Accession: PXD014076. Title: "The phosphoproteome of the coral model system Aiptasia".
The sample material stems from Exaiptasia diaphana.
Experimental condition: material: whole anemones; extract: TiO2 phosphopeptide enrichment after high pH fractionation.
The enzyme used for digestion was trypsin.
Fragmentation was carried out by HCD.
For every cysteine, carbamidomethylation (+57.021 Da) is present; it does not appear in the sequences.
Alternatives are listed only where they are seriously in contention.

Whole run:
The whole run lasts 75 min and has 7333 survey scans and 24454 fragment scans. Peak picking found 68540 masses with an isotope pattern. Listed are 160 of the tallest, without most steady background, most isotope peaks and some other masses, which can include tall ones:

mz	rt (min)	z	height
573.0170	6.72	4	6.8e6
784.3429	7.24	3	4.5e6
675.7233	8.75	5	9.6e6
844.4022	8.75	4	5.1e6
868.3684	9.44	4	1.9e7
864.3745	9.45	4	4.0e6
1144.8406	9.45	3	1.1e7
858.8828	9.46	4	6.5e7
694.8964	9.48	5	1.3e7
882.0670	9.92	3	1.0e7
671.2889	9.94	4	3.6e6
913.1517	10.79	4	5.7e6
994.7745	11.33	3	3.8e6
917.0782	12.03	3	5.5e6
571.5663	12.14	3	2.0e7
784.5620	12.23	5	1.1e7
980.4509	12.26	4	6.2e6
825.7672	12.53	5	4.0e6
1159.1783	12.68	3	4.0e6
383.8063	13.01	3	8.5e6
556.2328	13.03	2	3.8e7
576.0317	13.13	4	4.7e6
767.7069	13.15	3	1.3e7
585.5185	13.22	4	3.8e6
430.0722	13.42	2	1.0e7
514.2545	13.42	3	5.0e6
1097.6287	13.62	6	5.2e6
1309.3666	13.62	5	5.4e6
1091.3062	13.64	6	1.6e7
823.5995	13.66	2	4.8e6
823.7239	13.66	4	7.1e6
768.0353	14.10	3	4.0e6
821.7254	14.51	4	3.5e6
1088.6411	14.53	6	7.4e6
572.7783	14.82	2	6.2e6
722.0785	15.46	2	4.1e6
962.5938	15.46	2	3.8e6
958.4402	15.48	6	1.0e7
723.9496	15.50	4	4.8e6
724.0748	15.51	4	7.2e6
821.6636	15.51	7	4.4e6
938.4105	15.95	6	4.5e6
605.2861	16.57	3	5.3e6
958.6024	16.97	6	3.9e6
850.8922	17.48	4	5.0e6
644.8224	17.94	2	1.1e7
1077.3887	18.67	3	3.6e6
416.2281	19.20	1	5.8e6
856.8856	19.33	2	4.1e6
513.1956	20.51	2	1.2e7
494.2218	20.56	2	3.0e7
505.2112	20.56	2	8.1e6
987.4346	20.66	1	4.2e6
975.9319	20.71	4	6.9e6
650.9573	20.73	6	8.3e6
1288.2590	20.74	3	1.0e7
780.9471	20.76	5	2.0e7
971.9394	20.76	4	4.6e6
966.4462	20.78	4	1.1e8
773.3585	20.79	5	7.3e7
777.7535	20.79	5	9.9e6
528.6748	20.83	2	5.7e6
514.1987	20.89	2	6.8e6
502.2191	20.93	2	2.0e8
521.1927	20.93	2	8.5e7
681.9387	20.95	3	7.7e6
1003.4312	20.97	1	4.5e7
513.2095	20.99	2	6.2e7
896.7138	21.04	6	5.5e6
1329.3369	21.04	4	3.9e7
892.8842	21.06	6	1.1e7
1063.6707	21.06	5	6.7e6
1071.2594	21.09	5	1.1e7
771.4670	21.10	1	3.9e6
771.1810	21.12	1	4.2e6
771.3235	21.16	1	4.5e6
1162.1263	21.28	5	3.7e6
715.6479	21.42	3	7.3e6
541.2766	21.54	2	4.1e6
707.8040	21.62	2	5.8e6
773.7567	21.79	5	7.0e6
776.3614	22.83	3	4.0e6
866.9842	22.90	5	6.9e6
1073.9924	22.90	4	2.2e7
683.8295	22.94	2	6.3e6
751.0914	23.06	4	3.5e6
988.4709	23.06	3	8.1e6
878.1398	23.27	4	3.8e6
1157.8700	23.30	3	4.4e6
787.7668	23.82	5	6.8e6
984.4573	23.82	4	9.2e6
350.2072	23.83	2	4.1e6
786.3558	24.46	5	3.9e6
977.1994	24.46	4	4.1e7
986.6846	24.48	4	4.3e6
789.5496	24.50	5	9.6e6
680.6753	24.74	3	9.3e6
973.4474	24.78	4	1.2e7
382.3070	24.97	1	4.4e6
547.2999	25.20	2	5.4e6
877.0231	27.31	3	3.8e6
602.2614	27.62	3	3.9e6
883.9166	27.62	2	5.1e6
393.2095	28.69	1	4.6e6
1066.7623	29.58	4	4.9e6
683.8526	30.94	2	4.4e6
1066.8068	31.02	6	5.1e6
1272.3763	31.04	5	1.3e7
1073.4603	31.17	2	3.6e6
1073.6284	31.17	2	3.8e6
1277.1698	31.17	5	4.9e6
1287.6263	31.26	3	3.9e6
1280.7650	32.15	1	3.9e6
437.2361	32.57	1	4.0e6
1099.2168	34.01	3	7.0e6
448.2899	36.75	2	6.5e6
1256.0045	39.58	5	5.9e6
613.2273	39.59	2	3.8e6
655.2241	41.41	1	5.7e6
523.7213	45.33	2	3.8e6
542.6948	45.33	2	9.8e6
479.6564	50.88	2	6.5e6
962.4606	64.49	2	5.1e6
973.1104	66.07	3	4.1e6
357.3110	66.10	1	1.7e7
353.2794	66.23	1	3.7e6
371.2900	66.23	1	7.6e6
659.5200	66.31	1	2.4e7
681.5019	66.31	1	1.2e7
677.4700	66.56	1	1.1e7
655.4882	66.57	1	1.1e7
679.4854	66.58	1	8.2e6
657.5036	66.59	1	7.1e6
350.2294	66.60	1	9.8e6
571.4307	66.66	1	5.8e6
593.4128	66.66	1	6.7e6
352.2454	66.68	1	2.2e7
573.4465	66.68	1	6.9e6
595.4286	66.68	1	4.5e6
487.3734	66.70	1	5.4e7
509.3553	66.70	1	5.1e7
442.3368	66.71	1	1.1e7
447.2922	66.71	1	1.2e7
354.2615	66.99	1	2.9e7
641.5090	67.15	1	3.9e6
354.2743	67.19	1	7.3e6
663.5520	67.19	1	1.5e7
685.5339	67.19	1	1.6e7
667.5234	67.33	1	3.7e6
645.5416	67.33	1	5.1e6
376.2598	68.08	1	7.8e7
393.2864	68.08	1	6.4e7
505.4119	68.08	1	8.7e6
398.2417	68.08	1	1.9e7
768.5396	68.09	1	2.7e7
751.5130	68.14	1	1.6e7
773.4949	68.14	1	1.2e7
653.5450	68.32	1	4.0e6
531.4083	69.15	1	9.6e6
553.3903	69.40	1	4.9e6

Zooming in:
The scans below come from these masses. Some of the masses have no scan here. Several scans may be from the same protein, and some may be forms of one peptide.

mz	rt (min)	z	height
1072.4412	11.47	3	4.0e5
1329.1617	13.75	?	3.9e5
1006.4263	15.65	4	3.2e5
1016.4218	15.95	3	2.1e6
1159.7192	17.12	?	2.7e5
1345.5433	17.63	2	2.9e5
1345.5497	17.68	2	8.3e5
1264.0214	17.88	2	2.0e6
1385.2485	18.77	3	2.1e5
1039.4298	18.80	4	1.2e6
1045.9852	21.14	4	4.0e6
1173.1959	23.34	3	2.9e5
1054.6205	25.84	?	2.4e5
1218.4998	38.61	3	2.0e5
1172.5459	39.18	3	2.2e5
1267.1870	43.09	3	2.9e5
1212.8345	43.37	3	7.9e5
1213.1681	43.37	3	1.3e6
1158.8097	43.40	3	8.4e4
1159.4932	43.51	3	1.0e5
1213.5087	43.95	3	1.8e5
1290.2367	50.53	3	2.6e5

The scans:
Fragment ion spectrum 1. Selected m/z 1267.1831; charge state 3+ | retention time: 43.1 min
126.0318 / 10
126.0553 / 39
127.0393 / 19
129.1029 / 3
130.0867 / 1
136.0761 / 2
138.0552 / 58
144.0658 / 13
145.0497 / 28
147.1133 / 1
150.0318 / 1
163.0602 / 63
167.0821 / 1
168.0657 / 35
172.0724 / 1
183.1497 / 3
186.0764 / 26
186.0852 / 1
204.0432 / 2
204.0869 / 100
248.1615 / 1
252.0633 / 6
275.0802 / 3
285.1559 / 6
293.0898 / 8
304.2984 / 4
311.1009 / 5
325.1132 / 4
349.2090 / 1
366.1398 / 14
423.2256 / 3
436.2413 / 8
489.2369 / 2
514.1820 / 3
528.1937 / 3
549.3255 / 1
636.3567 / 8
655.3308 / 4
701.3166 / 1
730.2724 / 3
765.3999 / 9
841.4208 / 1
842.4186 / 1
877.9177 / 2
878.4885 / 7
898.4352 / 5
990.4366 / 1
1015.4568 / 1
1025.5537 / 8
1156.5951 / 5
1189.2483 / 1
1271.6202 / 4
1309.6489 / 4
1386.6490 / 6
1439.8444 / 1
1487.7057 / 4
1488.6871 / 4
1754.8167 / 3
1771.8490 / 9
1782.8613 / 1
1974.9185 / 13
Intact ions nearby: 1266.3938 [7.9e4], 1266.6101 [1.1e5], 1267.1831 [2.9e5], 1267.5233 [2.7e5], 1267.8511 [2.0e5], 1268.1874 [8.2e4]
Peak identities: y1 +K = 147.1133, y2 +T = 248.1615, y3 +T = 349.2090, y4 +S = 436.2413, y5 +I = 549.3255, y6 +S = 636.3567, y7 +E = 765.3999, y8 +L = 878.4885, y9 +F = 1025.5537, y10 +M = 1156.5951, y11 +D = 1271.6202, y12 +D = 1386.6490, y13 +T = 1487.7057, b2 +GN = 172.0724, b3 +L = 285.1559, y1-H2O = 129.1029, y1-NH3 = 130.0867, b7-NH3 = 730.2724, oxonium HexNAc fragment = 138.0552, oxonium HexNAc fragment = 144.0658, oxonium HexNAc-2H2O = 168.0657, oxonium HexNAc-H2O = 186.0764, oxonium HexNAc = 204.0869, oxonium HexHexNAc = 366.1398, oxonium Hex2HexNAc = 528.1937, Y0 = 1771.8490, Y1 = 1974.9185
Peptide: GN[Glycan:HexNAc2Hex10]LTDDMFLESISTTK picked at isotope +1, probability 0.90

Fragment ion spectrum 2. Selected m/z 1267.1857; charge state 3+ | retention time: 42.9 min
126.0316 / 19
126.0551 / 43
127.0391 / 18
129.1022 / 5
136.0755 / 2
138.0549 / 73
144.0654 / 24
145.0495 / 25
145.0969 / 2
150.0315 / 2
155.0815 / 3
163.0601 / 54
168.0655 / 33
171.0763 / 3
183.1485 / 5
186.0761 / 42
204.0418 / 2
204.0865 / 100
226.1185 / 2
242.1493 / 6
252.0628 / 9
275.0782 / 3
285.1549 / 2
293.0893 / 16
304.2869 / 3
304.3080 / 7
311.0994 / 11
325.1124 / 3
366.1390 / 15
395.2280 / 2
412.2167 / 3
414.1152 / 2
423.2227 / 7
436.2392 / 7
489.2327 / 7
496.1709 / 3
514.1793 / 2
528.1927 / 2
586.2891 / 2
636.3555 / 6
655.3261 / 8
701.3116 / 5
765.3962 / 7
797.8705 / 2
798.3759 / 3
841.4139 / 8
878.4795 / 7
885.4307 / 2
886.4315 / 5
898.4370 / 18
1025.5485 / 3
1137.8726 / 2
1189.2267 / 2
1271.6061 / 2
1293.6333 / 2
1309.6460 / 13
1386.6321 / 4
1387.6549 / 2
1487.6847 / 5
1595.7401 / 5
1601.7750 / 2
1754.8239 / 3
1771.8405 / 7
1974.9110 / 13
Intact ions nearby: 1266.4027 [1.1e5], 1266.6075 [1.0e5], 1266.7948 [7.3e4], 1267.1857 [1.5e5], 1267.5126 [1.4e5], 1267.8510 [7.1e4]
Peak identities: y4 = 436.2392, y6 +SI = 636.3555, y7 +E = 765.3962, y8 +L = 878.4795, y9 +F = 1025.5485, y11 +DM = 1271.6061, y12 +D = 1386.6321, y13 +T = 1487.6847, b3 +GNL = 285.1549, y1-H2O = 129.1022, oxonium HexNAc fragment = 138.0549, oxonium HexNAc fragment = 144.0654, oxonium HexNAc-2H2O = 168.0655, oxonium HexNAc-H2O = 186.0761, oxonium HexNAc = 204.0865, oxonium HexHexNAc = 366.1390, oxonium Hex2HexNAc = 528.1927, Y0 = 1771.8405, Y1 = 1974.9110
Peptide: GN[Glycan:HexNAc2Hex10]LTDDMFLESISTTK picked at isotope +1, probability 0.90

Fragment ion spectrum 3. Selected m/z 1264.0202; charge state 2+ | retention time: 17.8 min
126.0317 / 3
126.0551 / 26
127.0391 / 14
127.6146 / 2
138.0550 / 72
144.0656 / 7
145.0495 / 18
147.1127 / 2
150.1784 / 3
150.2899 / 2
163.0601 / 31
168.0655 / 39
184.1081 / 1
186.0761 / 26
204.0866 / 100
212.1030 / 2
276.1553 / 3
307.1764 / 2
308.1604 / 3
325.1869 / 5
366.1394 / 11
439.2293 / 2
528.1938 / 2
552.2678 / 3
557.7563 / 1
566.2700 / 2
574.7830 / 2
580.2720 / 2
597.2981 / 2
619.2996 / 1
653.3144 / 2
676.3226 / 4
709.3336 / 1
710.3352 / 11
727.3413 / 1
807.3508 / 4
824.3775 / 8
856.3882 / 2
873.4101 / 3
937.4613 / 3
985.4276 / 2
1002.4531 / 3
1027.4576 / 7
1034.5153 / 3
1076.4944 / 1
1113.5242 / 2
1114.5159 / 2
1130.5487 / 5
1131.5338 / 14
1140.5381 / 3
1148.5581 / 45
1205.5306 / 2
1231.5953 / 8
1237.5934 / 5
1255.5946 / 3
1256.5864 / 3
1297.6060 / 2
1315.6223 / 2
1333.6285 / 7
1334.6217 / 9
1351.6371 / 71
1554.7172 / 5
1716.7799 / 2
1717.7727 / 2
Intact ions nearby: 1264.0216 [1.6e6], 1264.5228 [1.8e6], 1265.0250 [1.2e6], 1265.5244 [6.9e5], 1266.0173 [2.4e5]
Peak identities: y1 +K = 147.1127, y2 +E = 276.1553, y4 +FE = 552.2678, y5 +T = 653.3144, y6 +G = 710.3352, y7 +N = 824.3775, y8 +I = 937.4613, y9 +P = 1034.5153, b2 +NP = 212.1030, b3 +I = 325.1869, b4 +N = 439.2293, b6 +GT = 597.2981, b8 +FE = 873.4101, b9 +E = 1002.4531, y7-NH3 = 807.3508, b3-H2O = 307.1764, b3-NH3 = 308.1604, b6-NH3 = 580.2720, b7-NH3 = 727.3413, b8-NH3 = 856.3882, b9-NH3 = 985.4276, a2 = 184.1081, oxonium HexNAc fragment = 138.0550, oxonium HexNAc fragment = 144.0656, oxonium HexNAc-2H2O = 168.0655, oxonium HexNAc-H2O = 186.0761, oxonium HexNAc = 204.0866, oxonium HexHexNAc = 366.1394, oxonium Hex2HexNAc = 528.1938, Y0++ = 574.7830, Y1++ = 676.3226, Y0 = 1148.5581, Y1 = 1351.6371, Y2 = 1554.7172, Y3 = 1716.7799, Y3 M+1 = 1717.7727
Peptide: NPIN[Glycan:HexNAc2Hex6]GTFEEK, probability 0.90

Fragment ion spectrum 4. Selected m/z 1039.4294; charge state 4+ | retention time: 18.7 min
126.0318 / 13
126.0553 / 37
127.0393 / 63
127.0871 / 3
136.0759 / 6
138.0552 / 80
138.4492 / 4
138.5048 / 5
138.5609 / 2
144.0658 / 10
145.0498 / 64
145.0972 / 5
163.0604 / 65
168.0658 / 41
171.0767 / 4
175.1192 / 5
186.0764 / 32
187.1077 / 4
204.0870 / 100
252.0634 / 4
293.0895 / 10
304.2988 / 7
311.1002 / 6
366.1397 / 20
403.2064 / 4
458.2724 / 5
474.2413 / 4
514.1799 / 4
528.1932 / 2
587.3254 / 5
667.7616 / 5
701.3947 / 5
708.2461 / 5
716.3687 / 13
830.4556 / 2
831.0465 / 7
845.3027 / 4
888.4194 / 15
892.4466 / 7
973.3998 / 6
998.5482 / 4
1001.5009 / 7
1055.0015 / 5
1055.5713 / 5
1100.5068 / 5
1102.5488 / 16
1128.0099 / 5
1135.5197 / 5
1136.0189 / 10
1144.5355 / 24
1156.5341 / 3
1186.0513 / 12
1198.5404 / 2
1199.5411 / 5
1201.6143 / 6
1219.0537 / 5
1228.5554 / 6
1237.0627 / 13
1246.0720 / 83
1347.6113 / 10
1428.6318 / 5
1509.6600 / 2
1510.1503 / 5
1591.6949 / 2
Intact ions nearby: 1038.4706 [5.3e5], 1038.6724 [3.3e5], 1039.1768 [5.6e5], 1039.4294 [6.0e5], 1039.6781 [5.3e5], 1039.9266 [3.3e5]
Peak identities: y1 +R = 175.1192, y3 +NN = 403.2064, y4 +A = 474.2413, y5 +L = 587.3254, y6 +E = 716.3687, y8 +GD = 888.4194, y9 +L = 1001.5009, y10 +T = 1102.5488, y11 +V = 1201.6143, b6 = 708.2461, b7 +H = 845.3027, b8 +K = 973.3998, oxonium HexNAc fragment = 138.0552, oxonium HexNAc fragment = 144.0658, oxonium HexNAc-2H2O = 168.0658, oxonium HexNAc-H2O = 186.0764, oxonium HexNAc = 204.0870, oxonium HexHexNAc = 366.1397, oxonium Hex2HexNAc = 528.1932, Y1+++ = 831.0465, Y0++ = 1144.5355, Y1++ = 1246.0720, Y2++ = 1347.6113, Y3++ = 1428.6318, Y4++ = 1509.6600, imm. Y = 136.0759, Y4++ M+1 = 1510.1503
Peptide: YQGEDDHKN[Glycan:HexNAc2Hex9]VTLGDELANNR picked at isotope +2, probability 0.90

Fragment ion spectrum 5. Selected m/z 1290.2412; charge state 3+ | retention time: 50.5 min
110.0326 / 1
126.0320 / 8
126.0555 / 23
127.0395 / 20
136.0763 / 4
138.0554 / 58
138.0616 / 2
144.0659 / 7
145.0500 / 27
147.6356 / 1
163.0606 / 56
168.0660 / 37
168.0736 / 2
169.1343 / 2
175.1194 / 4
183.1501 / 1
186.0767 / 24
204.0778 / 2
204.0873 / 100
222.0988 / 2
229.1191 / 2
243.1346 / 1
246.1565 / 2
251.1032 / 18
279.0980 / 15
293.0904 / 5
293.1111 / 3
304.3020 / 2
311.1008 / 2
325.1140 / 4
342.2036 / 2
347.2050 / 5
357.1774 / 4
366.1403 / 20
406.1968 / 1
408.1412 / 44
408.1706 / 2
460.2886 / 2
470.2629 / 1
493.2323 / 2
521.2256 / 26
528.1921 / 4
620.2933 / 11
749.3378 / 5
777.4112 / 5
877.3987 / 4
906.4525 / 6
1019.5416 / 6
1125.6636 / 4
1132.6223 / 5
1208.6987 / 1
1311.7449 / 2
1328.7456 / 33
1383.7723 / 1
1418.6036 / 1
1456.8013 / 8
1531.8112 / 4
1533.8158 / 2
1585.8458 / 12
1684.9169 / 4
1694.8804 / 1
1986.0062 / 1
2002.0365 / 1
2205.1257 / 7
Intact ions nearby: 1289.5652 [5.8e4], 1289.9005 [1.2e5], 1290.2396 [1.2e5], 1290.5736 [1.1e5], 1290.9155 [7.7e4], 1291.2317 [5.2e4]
Peak identities: y1 +R = 175.1194, y2 +A = 246.1565, y3 +T = 347.2050, y4 +L = 460.2886, y10 = 1125.6636, b2 +DY = 279.0980, b3 +E = 408.1412, b4 +I = 521.2256, b5 +V = 620.2933, b6 +E = 749.3378, b7 +Q = 877.3987, a2 = 251.1032, a4 = 493.2323, oxonium HexNAc fragment = 138.0554, oxonium HexNAc fragment = 144.0659, oxonium HexNAc-2H2O = 168.0660, oxonium HexNAc-H2O = 186.0767, oxonium HexNAc = 204.0873, oxonium HexHexNAc = 366.1403, oxonium Hex2HexNAc = 528.1921, Y0 = 2002.0365, Y1 = 2205.1257, int VE = 229.1191, int EI = 243.1346, int YE = 293.1111, int EIV = 342.2036, int VEQ = 357.1774, int YEI = 406.1968, int IVEQ = 470.2629, imm. Y = 136.0763
Peptide: DYEIVEQPVLLEN[Glycan:HexNAc2Hex9]LTAR picked at isotope +2, probability 0.90

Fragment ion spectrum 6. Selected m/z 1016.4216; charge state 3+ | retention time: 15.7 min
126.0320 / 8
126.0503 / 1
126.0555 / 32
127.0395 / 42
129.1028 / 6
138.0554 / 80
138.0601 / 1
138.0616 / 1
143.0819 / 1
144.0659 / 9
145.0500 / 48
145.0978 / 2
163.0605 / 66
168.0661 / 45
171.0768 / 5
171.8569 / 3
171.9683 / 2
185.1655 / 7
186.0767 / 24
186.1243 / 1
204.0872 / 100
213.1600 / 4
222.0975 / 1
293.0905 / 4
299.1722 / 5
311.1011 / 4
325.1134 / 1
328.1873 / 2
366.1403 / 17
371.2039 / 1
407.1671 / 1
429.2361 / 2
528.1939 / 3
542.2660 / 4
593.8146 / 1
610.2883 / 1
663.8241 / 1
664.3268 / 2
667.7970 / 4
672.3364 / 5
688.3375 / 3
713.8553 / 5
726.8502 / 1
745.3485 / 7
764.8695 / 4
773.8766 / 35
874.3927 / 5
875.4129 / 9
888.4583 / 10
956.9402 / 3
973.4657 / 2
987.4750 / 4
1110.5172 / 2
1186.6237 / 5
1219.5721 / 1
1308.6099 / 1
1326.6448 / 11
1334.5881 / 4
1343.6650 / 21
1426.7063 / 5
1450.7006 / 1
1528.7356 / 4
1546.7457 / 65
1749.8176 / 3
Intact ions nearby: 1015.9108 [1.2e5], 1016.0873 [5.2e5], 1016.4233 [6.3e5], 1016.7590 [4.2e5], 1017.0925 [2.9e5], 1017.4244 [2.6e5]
Peak identities: y3 +HSK = 371.2039, y5 +GN = 542.2660, b2 +LV = 213.1600, b3 +D = 328.1873, b4 +T = 429.2361, b9 = 973.4657, b10 +H = 1110.5172, y1-H2O = 129.1028, a2 = 185.1655, oxonium HexNAc fragment = 138.0554, oxonium HexNAc fragment = 144.0659, oxonium HexNAc-2H2O = 168.0661, oxonium HexNAc-H2O = 186.0767, oxonium HexNAc = 204.0872, oxonium HexHexNAc = 366.1403, oxonium Hex2HexNAc = 528.1939, Y0++ = 672.3364, Y1++ = 773.8766, Y2++ = 875.4129, Y0 = 1343.6650, Y1 = 1546.7457, Y2 = 1749.8176
Peptide: LVDTMLEGN[Glycan:HexNAc2Hex8]HSK picked at isotope +1, probability 0.90

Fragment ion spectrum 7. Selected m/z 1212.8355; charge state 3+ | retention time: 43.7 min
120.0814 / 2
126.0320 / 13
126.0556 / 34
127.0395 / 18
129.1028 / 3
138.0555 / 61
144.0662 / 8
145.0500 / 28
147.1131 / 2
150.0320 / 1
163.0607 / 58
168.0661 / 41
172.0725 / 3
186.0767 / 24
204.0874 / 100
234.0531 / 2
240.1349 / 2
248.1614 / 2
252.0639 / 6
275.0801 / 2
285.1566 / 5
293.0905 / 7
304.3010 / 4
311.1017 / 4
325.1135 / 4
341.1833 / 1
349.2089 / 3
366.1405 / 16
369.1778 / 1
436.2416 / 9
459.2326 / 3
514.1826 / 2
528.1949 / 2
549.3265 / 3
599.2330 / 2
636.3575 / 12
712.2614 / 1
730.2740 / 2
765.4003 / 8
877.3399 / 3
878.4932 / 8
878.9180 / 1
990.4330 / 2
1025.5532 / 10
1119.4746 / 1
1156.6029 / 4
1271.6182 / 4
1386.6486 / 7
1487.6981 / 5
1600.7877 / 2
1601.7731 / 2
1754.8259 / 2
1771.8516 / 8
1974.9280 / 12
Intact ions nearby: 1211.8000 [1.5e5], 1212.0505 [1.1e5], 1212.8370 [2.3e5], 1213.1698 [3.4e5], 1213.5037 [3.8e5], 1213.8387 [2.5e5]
Peak identities: y1 +K = 147.1131, y2 +T = 248.1614, y3 +T = 349.2089, y4 +S = 436.2416, y5 +I = 549.3265, y6 +S = 636.3575, y7 +E = 765.4003, y8 +L = 878.4932, y9 +F = 1025.5532, y10 +M = 1156.6029, y11 +D = 1271.6182, y12 +D = 1386.6486, y13 +T = 1487.6981, y14 +L = 1600.7877, b2 +GN = 172.0725, b3 +L = 285.1566, y1-H2O = 129.1028, b4-NH3 = 369.1778, b6-NH3 = 599.2330, b7-NH3 = 730.2740, b8-NH3 = 877.3399, b9-NH3 = 990.4330, b10-NH3 = 1119.4746, oxonium HexNAc fragment = 138.0555, oxonium HexNAc fragment = 144.0662, oxonium HexNAc-2H2O = 168.0661, oxonium HexNAc-H2O = 186.0767, oxonium HexNAc = 204.0874, oxonium HexHexNAc = 366.1405, oxonium Hex2HexNAc = 528.1949, Y0 = 1771.8516, Y1 = 1974.9280, imm. F = 120.0814
Peptide: GN[Glycan:HexNAc2Hex9]LTDDMFLESISTTK, probability 0.90

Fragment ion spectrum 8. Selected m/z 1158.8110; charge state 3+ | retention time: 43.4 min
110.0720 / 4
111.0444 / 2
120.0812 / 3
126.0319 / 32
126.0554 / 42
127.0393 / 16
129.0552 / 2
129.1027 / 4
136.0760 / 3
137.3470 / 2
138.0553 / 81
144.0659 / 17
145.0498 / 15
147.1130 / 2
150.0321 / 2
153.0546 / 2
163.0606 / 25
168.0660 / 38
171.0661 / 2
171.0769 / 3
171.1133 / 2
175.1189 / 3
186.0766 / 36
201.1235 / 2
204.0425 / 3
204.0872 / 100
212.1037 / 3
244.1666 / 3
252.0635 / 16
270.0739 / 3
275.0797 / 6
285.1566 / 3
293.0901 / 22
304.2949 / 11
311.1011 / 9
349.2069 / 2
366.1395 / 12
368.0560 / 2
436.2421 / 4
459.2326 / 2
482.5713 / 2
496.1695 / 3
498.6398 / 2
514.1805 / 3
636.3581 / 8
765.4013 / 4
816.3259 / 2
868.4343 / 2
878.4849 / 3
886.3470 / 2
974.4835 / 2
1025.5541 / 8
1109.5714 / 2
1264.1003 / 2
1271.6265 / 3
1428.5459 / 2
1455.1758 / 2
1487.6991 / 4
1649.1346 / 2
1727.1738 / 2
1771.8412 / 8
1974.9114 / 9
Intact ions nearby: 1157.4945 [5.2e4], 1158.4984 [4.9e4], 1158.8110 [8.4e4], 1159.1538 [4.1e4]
Peak identities: y1 +K = 147.1130, y3 +TT = 349.2069, y4 +S = 436.2421, y6 +SI = 636.3581, y7 +E = 765.4013, y8 +L = 878.4849, y9 +F = 1025.5541, y11 +DM = 1271.6265, y13 +TD = 1487.6991, b3 +GNL = 285.1566, y1-H2O = 129.1027, oxonium HexNAc fragment = 138.0553, oxonium HexNAc fragment = 144.0659, oxonium HexNAc-2H2O = 168.0660, oxonium HexNAc-H2O = 186.0766, oxonium HexNAc = 204.0872, oxonium HexHexNAc = 366.1395, Y0 = 1771.8412, Y1 = 1974.9114, int SI = 201.1235, imm. F = 120.0812
Peptide: GN[Glycan:HexNAc2Hex8]LTDDMFLESISTTK, probability 0.90

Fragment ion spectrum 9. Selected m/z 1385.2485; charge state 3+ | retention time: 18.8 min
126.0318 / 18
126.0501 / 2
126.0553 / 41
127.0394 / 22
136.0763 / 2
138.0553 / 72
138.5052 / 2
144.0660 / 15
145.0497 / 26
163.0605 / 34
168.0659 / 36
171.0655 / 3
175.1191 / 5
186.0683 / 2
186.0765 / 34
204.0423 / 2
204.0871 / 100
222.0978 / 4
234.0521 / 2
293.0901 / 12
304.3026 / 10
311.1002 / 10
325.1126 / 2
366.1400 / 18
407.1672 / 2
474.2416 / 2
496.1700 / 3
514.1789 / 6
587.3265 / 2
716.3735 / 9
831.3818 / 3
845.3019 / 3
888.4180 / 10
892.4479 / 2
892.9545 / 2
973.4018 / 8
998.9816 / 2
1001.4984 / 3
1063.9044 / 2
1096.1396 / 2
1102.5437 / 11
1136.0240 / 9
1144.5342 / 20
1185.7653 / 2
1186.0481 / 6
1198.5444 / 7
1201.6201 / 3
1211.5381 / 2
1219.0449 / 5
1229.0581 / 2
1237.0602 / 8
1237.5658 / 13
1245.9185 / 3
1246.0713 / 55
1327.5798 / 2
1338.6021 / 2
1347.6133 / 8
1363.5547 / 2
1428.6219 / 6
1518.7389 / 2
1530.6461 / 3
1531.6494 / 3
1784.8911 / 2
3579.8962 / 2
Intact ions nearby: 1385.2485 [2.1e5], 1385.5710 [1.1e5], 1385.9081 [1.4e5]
Peak identities: y1 +R = 175.1191, y4 +ANN = 474.2416, y5 +L = 587.3265, y6 +E = 716.3735, y8 +GD = 888.4180, y9 +L = 1001.4984, y10 +T = 1102.5437, y11 +V = 1201.6201, y18++ = 998.9816, b7 = 845.3019, b8 +K = 973.4018, oxonium HexNAc fragment = 138.0553, oxonium HexNAc fragment = 144.0660, oxonium HexNAc-2H2O = 168.0659, oxonium HexNAc-H2O = 186.0765, oxonium HexNAc = 204.0871, oxonium HexHexNAc = 366.1400, Y0++ = 1144.5342, Y1++ = 1246.0713, Y2++ = 1347.6133, Y3++ = 1428.6219, imm. Y = 136.0763
Peptide: YQGEDDHKNVTLGDELANNR carrying about 1865 Da of N-glycan of unsettled composition, taking the precursor as the M+1 isotope peak, probability 0.90

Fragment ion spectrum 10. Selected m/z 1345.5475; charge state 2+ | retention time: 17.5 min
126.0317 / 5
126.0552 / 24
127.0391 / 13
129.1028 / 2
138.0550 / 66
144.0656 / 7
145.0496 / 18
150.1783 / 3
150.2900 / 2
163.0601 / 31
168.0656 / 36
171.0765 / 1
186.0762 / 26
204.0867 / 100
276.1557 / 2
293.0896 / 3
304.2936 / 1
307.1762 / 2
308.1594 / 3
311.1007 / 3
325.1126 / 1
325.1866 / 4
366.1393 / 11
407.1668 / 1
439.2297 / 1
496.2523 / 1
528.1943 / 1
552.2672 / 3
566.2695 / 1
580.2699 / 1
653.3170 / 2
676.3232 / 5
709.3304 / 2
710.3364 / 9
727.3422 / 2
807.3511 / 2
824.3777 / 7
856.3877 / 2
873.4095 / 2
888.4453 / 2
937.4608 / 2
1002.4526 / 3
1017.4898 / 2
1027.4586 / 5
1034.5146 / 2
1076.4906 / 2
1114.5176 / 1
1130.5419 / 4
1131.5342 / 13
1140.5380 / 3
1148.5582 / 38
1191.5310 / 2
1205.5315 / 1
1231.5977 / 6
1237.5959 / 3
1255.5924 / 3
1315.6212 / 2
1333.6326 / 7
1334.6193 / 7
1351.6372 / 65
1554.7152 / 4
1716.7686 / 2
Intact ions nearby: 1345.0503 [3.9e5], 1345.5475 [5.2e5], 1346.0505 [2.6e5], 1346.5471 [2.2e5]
Peak identities: y2 +EK = 276.1557, y4 +FE = 552.2672, y5 +T = 653.3170, y6 +G = 710.3364, y7 +N = 824.3777, y8 +I = 937.4608, y9 +P = 1034.5146, b3 +NPI = 325.1866, b4 +N = 439.2297, b5 +G = 496.2523, b8 +TFE = 873.4095, b9 +E = 1002.4526, y1-H2O = 129.1028, y7-NH3 = 807.3511, y9-NH3 = 1017.4898, b3-H2O = 307.1762, b3-NH3 = 308.1594, b6-NH3 = 580.2699, b7-NH3 = 727.3422, b8-NH3 = 856.3877, oxonium HexNAc fragment = 138.0550, oxonium HexNAc fragment = 144.0656, oxonium HexNAc-2H2O = 168.0656, oxonium HexNAc-H2O = 186.0762, oxonium HexNAc = 204.0867, oxonium HexHexNAc = 366.1393, oxonium Hex2HexNAc = 528.1943, Y1++ = 676.3232, Y0 = 1148.5582, Y1 = 1351.6372, Y2 = 1554.7152, Y3 = 1716.7686
Peptide: NPIN[Glycan:HexNAc2Hex7]GTFEEK picked at isotope +1, probability 0.90

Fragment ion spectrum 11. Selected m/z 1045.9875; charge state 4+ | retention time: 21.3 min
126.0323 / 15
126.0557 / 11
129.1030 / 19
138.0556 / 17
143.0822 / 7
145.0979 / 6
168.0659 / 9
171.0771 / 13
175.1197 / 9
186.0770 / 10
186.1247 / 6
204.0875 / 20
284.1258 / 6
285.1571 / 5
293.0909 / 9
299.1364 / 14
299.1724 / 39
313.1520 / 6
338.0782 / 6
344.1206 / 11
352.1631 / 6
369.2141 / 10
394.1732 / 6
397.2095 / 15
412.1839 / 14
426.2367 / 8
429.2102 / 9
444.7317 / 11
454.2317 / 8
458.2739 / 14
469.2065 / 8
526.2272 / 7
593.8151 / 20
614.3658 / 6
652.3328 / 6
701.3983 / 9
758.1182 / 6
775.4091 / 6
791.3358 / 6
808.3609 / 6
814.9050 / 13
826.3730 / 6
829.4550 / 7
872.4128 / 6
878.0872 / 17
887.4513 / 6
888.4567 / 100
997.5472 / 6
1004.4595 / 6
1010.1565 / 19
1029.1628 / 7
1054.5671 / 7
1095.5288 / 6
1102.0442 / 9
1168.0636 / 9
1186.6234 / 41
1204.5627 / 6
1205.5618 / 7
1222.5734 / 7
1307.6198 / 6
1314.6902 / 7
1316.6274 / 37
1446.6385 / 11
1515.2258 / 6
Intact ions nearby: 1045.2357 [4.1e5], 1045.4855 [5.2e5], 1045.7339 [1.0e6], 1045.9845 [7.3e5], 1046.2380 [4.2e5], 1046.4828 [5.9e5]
Peak identities: nothing assigned
Peptide: no reliable match

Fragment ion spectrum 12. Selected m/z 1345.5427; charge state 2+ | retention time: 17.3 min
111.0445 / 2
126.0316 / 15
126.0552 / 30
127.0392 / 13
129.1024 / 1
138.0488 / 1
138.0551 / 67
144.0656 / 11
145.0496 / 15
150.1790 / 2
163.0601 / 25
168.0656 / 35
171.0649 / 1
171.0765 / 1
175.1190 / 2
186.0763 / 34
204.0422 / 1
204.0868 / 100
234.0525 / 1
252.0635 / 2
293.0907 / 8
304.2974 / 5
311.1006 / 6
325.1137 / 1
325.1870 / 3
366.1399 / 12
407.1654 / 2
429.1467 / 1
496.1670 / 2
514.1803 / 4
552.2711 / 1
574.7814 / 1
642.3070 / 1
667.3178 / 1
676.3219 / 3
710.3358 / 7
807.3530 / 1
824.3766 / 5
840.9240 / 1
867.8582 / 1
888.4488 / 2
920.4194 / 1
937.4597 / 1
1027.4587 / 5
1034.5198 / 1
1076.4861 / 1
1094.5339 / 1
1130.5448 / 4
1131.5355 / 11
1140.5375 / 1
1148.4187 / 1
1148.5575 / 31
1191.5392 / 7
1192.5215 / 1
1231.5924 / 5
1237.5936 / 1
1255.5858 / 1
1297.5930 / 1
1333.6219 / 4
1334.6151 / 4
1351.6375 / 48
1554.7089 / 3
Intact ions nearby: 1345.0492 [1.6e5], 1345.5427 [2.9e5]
Peak identities: y4 = 552.2711, y6 +GT = 710.3358, y7 +N = 824.3766, y8 +I = 937.4597, y9 +P = 1034.5198, b3 +NPI = 325.1870, y1-H2O = 129.1024, y7-NH3 = 807.3530, y8-NH3 = 920.4194, oxonium HexNAc fragment = 138.0551, oxonium HexNAc fragment = 144.0656, oxonium HexNAc-2H2O = 168.0656, oxonium HexNAc-H2O = 186.0763, oxonium HexNAc = 204.0868, oxonium HexHexNAc = 366.1399, Y0++ = 574.7814, Y1++ = 676.3219, Y0 = 1148.5575, Y1 = 1351.6375, Y2 = 1554.7089
Peptide: NPIN[Glycan:HexNAc2Hex7]GTFEEK picked at isotope +1, probability 0.90

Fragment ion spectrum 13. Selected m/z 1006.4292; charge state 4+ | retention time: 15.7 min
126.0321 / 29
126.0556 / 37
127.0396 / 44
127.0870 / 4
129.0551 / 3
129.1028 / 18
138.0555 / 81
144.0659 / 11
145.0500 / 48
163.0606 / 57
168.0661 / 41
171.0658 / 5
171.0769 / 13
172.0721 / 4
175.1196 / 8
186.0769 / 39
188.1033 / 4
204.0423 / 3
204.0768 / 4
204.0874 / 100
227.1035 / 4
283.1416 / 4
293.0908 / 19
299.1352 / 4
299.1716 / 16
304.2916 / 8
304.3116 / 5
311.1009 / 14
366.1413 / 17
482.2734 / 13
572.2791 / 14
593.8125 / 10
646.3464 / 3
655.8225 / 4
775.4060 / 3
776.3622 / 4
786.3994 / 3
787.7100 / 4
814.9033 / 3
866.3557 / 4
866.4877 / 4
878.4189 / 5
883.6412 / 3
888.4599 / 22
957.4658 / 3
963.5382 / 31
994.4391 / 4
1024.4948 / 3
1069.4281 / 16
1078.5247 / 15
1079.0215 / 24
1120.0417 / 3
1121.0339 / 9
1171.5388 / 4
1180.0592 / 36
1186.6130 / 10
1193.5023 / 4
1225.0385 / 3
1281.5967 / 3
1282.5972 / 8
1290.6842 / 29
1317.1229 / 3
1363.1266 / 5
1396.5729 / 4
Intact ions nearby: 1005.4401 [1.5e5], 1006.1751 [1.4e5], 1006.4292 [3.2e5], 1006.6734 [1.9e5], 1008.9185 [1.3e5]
Peak identities: y1 +R = 175.1196, y8 = 866.4877, y9 +P = 963.5382, y9++ = 482.2734, y12 +PET = 1290.6842, b7 = 866.3557, b10 +PET = 1193.5023, oxonium HexNAc fragment = 138.0555, oxonium HexNAc fragment = 144.0659, oxonium HexNAc-2H2O = 168.0661, oxonium HexNAc-H2O = 186.0769, oxonium HexNAc = 204.0874, oxonium HexHexNAc = 366.1413, Y0++ = 1078.5247, Y1++ = 1180.0592, Y2++ = 1281.5967, int PE = 227.1035, Y0++ M+1 = 1079.0215
Peptide: KEYN[Glycan:HexNAc6Hex4]ESDPETPGPTSHIVR, probability 0.90

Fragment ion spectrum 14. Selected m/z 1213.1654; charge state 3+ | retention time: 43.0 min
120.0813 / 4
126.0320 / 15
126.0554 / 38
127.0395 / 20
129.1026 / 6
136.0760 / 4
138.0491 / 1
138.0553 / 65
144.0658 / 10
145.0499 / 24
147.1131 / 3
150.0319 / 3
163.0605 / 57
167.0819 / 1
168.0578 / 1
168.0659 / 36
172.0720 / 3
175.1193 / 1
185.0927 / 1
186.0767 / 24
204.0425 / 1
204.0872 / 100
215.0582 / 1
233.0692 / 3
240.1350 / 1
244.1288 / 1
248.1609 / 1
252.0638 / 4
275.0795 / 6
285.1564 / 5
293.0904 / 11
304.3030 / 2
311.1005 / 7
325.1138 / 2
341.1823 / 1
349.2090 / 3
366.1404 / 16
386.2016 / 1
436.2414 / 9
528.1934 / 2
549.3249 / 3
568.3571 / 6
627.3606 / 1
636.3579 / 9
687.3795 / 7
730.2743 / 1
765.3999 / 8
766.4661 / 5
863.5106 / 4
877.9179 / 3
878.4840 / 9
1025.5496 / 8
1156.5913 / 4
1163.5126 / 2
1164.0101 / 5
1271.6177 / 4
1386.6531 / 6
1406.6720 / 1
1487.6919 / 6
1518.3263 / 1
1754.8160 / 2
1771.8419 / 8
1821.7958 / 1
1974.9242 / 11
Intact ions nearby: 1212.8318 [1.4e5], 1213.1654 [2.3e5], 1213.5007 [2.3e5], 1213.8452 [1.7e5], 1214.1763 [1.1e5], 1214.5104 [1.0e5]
Peak identities: y1 +K = 147.1131, y2 +T = 248.1609, y3 +T = 349.2090, y4 +S = 436.2414, y5 +I = 549.3249, y6 +S = 636.3579, y7 +E = 765.3999, y8 +L = 878.4840, y9 +F = 1025.5496, y10 +M = 1156.5913, y11 +D = 1271.6177, y12 +D = 1386.6531, y13 +T = 1487.6919, b2 +GN = 172.0720, b3 +L = 285.1564, b4 +T = 386.2016, y1-H2O = 129.1026, b7-NH3 = 730.2743, oxonium HexNAc fragment = 138.0553, oxonium HexNAc fragment = 144.0658, oxonium HexNAc-2H2O = 168.0659, oxonium HexNAc-H2O = 186.0767, oxonium HexNAc = 204.0872, oxonium HexHexNAc = 366.1404, oxonium Hex2HexNAc = 528.1934, Y0 = 1771.8419, Y1 = 1974.9242, imm. F = 120.0813
Peptide: GN[Glycan:HexNAc2Hex9]LTDDMFLESISTTK picked at isotope +1, probability 0.90

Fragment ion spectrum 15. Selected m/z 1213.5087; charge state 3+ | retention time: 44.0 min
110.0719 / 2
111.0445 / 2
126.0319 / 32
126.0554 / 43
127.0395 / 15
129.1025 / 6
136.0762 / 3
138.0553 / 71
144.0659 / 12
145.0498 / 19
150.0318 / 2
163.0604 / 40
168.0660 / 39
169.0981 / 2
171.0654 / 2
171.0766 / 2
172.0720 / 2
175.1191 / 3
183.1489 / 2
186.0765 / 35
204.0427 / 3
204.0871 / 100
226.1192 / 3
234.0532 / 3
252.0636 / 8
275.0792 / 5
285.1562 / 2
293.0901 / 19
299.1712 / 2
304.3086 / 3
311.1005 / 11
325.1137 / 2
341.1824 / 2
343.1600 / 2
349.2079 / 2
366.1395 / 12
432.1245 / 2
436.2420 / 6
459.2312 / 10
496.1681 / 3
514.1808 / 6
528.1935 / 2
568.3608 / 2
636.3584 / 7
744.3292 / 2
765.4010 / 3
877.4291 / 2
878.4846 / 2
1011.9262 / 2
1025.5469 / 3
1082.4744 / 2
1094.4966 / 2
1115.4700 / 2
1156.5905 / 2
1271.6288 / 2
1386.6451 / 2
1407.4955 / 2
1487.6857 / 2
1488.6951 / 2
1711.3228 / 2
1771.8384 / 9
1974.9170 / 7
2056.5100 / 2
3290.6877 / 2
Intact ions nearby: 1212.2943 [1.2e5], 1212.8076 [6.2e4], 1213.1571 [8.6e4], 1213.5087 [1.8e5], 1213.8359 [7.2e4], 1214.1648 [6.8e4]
Peak identities: y3 +TTK = 349.2079, y4 +S = 436.2420, y6 +SI = 636.3584, y7 +E = 765.4010, y8 +L = 878.4846, y9 +F = 1025.5469, y10 +M = 1156.5905, y11 +D = 1271.6288, y12 +D = 1386.6451, y13 +T = 1487.6857, b2 +GN = 172.0720, b3 +L = 285.1562, y1-H2O = 129.1025, oxonium HexNAc fragment = 138.0553, oxonium HexNAc fragment = 144.0659, oxonium HexNAc-2H2O = 168.0660, oxonium HexNAc-H2O = 186.0765, oxonium HexNAc = 204.0871, oxonium HexHexNAc = 366.1395, oxonium Hex2HexNAc = 528.1935, Y0 = 1771.8384, Y1 = 1974.9170, y13 M+1 = 1488.6951
Peptide: GN[Glycan:HexNAc6Hex4]LTDDMFLESISTTK, probability 0.90

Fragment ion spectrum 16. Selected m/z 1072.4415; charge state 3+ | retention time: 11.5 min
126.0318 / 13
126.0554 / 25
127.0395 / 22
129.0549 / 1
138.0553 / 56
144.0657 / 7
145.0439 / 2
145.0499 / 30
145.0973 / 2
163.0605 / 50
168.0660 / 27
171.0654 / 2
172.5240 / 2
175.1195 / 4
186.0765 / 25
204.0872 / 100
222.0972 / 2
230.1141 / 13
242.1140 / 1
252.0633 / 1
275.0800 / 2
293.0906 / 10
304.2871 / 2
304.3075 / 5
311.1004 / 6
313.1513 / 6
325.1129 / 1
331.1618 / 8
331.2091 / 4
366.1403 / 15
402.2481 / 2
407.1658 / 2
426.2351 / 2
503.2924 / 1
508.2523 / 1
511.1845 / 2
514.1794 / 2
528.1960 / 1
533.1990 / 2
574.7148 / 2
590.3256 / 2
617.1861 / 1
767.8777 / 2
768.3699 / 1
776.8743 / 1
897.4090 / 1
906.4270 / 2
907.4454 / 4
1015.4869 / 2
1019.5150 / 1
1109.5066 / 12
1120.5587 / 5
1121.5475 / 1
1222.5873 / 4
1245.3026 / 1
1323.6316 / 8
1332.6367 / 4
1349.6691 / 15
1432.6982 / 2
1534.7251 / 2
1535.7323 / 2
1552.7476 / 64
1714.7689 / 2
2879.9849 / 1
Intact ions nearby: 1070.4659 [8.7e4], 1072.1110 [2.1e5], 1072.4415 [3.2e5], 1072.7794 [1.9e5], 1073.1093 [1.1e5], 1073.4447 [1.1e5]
Peak identities: y1 +R = 175.1195, y3 +GV = 331.2091, y4 +A = 402.2481, y5 +T = 503.2924, y6 +S = 590.3256, y9 +SDN = 906.4270, y10 +I = 1019.5150, y11 +T = 1120.5587, b2 +TQ = 230.1141, b3 +T = 331.1618, b3-H2O = 313.1513, b4-H2O = 426.2351, oxonium HexNAc fragment = 138.0553, oxonium HexNAc fragment = 144.0657, oxonium HexNAc-2H2O = 168.0660, oxonium HexNAc-H2O = 186.0765, oxonium HexNAc = 204.0872, oxonium HexHexNAc = 366.1403, oxonium Hex2HexNAc = 528.1960, Y1++ = 776.8743, Y0 = 1349.6691, Y1 = 1552.7476
Peptide: TQTISDN[Glycan:HexNAc2Hex9]STAGVR picked at isotope +1, probability 0.90

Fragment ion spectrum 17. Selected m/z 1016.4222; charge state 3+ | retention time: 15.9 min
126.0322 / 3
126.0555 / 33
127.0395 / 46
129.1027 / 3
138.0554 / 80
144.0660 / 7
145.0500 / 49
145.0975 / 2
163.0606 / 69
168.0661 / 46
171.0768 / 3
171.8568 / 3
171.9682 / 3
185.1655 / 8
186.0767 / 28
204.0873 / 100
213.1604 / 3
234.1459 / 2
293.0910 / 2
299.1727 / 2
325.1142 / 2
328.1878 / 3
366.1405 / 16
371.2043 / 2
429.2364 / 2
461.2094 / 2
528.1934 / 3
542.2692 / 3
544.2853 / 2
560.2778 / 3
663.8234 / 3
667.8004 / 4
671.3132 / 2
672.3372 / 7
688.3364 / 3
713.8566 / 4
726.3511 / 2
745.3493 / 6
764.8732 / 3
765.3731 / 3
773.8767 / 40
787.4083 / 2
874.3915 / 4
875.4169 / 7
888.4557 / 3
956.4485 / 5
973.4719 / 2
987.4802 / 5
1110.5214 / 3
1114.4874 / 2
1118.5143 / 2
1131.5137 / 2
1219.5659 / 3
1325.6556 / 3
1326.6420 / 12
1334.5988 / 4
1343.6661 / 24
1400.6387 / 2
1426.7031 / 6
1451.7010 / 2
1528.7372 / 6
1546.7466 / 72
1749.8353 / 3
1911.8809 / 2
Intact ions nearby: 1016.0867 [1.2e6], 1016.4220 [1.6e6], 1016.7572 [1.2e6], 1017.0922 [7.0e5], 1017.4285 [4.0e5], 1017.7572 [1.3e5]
Peak identities: y2 +SK = 234.1459, y3 +H = 371.2043, y5 +GN = 542.2692, y6 +E = 671.3132, y10 = 1131.5137, b2 +LV = 213.1604, b3 +D = 328.1878, b4 +T = 429.2364, b5 +M = 560.2778, b9 = 973.4719, b10 +H = 1110.5214, y1-H2O = 129.1027, y10-NH3 = 1114.4874, b9-NH3 = 956.4485, a2 = 185.1655, oxonium HexNAc fragment = 138.0554, oxonium HexNAc fragment = 144.0660, oxonium HexNAc-2H2O = 168.0661, oxonium HexNAc-H2O = 186.0767, oxonium HexNAc = 204.0873, oxonium HexHexNAc = 366.1405, oxonium Hex2HexNAc = 528.1934, Y0++ = 672.3372, Y1++ = 773.8767, Y2++ = 875.4169, Y0 = 1343.6661, Y1 = 1546.7466, Y2 = 1749.8353, Y3 = 1911.8809, int DTML = 461.2094
Peptide: LVDTMLEGN[Glycan:HexNAc2Hex8]HSK picked at isotope +1, probability 0.90

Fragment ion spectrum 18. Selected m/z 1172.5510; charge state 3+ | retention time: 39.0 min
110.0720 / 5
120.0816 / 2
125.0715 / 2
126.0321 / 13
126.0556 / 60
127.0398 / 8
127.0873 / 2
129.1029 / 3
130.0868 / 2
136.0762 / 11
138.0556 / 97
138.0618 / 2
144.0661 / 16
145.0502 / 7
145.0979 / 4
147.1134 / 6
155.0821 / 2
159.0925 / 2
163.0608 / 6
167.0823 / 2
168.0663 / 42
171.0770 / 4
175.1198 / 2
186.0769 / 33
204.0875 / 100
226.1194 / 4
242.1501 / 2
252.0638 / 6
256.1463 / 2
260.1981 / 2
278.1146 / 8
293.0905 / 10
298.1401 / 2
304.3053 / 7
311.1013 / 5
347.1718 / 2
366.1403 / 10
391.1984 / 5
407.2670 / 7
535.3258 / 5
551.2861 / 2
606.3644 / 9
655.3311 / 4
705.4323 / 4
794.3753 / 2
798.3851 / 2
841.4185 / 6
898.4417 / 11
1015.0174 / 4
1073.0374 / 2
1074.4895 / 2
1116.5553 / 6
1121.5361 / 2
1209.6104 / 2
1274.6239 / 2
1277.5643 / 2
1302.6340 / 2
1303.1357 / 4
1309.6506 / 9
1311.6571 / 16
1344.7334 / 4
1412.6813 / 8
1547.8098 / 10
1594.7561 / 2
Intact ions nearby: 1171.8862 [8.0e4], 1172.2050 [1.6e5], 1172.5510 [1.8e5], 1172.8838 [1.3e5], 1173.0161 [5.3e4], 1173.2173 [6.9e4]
Peak identities: y1 +K = 147.1134, y2 +L = 260.1981, y3 +F = 407.2670, y4 +Q = 535.3258, y5 +A = 606.3644, y6 +V = 705.4323, y12 = 1344.7334, b2 +YN = 278.1146, b3 +I = 391.1984, b10 = 1074.4895, y1-H2O = 129.1029, y1-NH3 = 130.0868, oxonium HexNAc fragment = 138.0556, oxonium HexNAc fragment = 144.0661, oxonium HexNAc-2H2O = 168.0663, oxonium HexNAc-H2O = 186.0769, oxonium HexNAc = 204.0875, oxonium HexHexNAc = 366.1403, Y0++ = 1209.6104, Y2++ = 1412.6813, int AQF = 347.1718, imm. H = 110.0720, imm. F = 120.0816, imm. Y = 136.0762
Peptide: YNISDTVGSHPNNSQVVAQFLK with an N-glycan of about 1095 Da, composition not settled, taking the precursor as the M+2 isotope peak, probability 0.90

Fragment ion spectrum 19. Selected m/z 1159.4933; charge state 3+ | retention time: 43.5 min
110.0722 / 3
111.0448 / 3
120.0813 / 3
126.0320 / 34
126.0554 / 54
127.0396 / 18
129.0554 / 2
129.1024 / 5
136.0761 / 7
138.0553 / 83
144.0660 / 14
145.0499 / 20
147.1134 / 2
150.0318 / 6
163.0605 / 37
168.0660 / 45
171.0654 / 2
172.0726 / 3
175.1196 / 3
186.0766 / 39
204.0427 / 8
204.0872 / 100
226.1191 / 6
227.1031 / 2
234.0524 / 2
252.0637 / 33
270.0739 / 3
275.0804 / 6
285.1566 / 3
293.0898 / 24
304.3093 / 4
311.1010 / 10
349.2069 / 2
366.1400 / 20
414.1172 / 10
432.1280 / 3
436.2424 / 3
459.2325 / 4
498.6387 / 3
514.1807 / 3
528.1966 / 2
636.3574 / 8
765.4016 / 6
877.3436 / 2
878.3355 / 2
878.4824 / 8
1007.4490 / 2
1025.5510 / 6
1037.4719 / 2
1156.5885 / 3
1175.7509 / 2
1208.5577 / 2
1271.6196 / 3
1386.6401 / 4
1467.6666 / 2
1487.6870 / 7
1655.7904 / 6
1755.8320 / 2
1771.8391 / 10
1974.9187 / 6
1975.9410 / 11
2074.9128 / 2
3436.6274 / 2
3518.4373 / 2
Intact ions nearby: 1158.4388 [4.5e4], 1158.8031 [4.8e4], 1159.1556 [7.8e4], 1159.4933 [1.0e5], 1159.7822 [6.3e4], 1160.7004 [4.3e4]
Peak identities: y1 +K = 147.1134, y3 +TT = 349.2069, y4 +S = 436.2424, y6 +SI = 636.3574, y7 +E = 765.4016, y8 +L = 878.4824, y9 +F = 1025.5510, y10 +M = 1156.5885, y11 +D = 1271.6196, y12 +D = 1386.6401, y13 +T = 1487.6870, b2 +GN = 172.0726, b3 +L = 285.1566, b9 = 1007.4490, y1-H2O = 129.1024, b8-NH3 = 877.3436, oxonium HexNAc fragment = 138.0553, oxonium HexNAc fragment = 144.0660, oxonium HexNAc-2H2O = 168.0660, oxonium HexNAc-H2O = 186.0766, oxonium HexNAc = 204.0872, oxonium HexHexNAc = 366.1400, oxonium Hex2HexNAc = 528.1966, Y0 = 1771.8391, Y1 = 1974.9187, imm. F = 120.0813
Peptide: GN[Glycan:HexNAc6Hex3]LTDDMFLESISTTK, probability 0.90

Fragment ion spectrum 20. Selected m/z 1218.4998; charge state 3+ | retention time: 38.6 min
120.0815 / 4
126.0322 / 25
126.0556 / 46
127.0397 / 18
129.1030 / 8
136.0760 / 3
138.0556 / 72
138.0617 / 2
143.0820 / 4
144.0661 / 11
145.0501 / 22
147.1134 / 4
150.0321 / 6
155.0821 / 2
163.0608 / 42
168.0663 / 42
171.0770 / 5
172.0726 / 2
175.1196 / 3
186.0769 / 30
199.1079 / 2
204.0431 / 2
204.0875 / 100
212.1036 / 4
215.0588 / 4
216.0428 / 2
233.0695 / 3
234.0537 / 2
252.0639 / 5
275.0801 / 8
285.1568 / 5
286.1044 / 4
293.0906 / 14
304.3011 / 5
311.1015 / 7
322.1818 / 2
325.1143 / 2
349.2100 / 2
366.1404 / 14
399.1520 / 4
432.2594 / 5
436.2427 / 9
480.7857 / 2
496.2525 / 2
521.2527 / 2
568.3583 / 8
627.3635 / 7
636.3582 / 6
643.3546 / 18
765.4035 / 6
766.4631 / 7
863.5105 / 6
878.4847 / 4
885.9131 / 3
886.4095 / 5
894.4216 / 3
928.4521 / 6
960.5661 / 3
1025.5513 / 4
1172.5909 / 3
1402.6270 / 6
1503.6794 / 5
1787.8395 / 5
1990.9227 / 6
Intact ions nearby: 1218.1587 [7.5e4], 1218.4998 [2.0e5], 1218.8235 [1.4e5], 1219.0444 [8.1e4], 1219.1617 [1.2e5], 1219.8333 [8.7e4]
Peak identities: y1 +K = 147.1134, y3 +TT = 349.2100, y4 +S = 436.2427, y6 +SI = 636.3582, y7 +E = 765.4035, y8 +L = 878.4847, y9 +F = 1025.5513, y10 +M[Oxidation] = 1172.5909, y13 +TDD = 1503.6794, b2 +GN = 172.0726, b3 +L = 285.1568, y1-H2O = 129.1030, oxonium HexNAc fragment = 138.0556, oxonium HexNAc fragment = 144.0661, oxonium HexNAc-2H2O = 168.0663, oxonium HexNAc-H2O = 186.0769, oxonium HexNAc = 204.0875, oxonium HexHexNAc = 366.1404, Y0++ = 894.4216, Y0 = 1787.8395, Y1 = 1990.9227, imm. F = 120.0815
Peptide: GN[Glycan:HexNAc2Hex9]LTDDM[Oxidation]FLESISTTK picked at isotope +1, probability 0.90

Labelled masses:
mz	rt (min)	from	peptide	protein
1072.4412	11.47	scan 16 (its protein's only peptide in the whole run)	TQTISDN[Glycan:HexNAc2Hex9]STAGVR picked at isotope +1	Integrin beta (A0A913YC70) (rests on one peptide)
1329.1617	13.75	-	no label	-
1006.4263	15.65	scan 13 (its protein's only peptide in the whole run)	KEYN[Glycan:HexNAc6Hex4]ESDPETPGPTSHIVR	FZ domain-containing protein (A0A913YZH1) (rests on one peptide)
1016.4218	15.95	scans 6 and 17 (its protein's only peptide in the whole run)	LVDTMLEGN[Glycan:HexNAc2Hex8]HSK picked at isotope +1	Alpha/beta hydrolase fold-3 domain-containing protein (A0A913XK64) (rests on one peptide)
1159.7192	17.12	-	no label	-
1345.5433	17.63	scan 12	NPIN[Glycan:HexNAc2Hex7]GTFEEK picked at isotope +1	Calnexin (A0A913YSJ0)
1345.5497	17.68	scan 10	NPIN[Glycan:HexNAc2Hex7]GTFEEK picked at isotope +1	Calnexin (A0A913YSJ0)
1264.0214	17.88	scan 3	NPIN[Glycan:HexNAc2Hex6]GTFEEK	Calnexin (A0A913YSJ0)
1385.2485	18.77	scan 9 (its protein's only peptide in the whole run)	YQGEDDHKNVTLGDELANNR carrying about 1865 Da of N-glycan of unsettled composition, taking the precursor as the M+1 isotope peak	Neurexin-4 (A0A913WRN9) (rests on one peptide)
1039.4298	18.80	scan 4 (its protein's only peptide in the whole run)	YQGEDDHKN[Glycan:HexNAc2Hex9]VTLGDELANNR picked at isotope +2	Neurexin-4 (A0A913WRN9) (rests on one peptide)
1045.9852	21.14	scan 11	no label	-
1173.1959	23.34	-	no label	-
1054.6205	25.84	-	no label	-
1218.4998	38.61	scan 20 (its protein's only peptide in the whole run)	GN[Glycan:HexNAc2Hex9]LTDDM[Oxidation]FLESISTTK picked at isotope +1	Uncharacterized protein (A0A913XL69) (rests on one peptide)
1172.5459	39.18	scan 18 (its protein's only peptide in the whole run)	YNISDTVGSHPNNSQVVAQFLK plus an N-glycan near 1095 Da; its composition is open, taking the precursor as the M+2 isotope peak	Tripeptidyl-peptidase 1 (A0A913XXA2) (rests on one peptide)
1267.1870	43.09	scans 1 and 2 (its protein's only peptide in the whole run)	GN[Glycan:HexNAc2Hex10]LTDDMFLESISTTK picked at isotope +1	Uncharacterized protein (A0A913XL69) (rests on one peptide)
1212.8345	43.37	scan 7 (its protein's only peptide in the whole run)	GN[Glycan:HexNAc2Hex9]LTDDMFLESISTTK	Uncharacterized protein (A0A913XL69) (rests on one peptide)
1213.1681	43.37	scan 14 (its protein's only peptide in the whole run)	GN[Glycan:HexNAc2Hex9]LTDDMFLESISTTK picked at isotope +1	Uncharacterized protein (A0A913XL69) (rests on one peptide)
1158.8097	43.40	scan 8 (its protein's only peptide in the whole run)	GN[Glycan:HexNAc2Hex8]LTDDMFLESISTTK	Uncharacterized protein (A0A913XL69) (rests on one peptide)
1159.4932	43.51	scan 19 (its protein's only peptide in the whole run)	GN[Glycan:HexNAc6Hex3]LTDDMFLESISTTK	Uncharacterized protein (A0A913XL69) (rests on one peptide)
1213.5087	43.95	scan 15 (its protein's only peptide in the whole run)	GN[Glycan:HexNAc6Hex4]LTDDMFLESISTTK	Uncharacterized protein (A0A913XL69) (rests on one peptide)
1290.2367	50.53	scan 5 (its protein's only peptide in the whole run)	DYEIVEQPVLLEN[Glycan:HexNAc2Hex9]LTAR picked at isotope +2	Sulfatase N-terminal domain-containing protein (A0A913Y1R4) (rests on one peptide)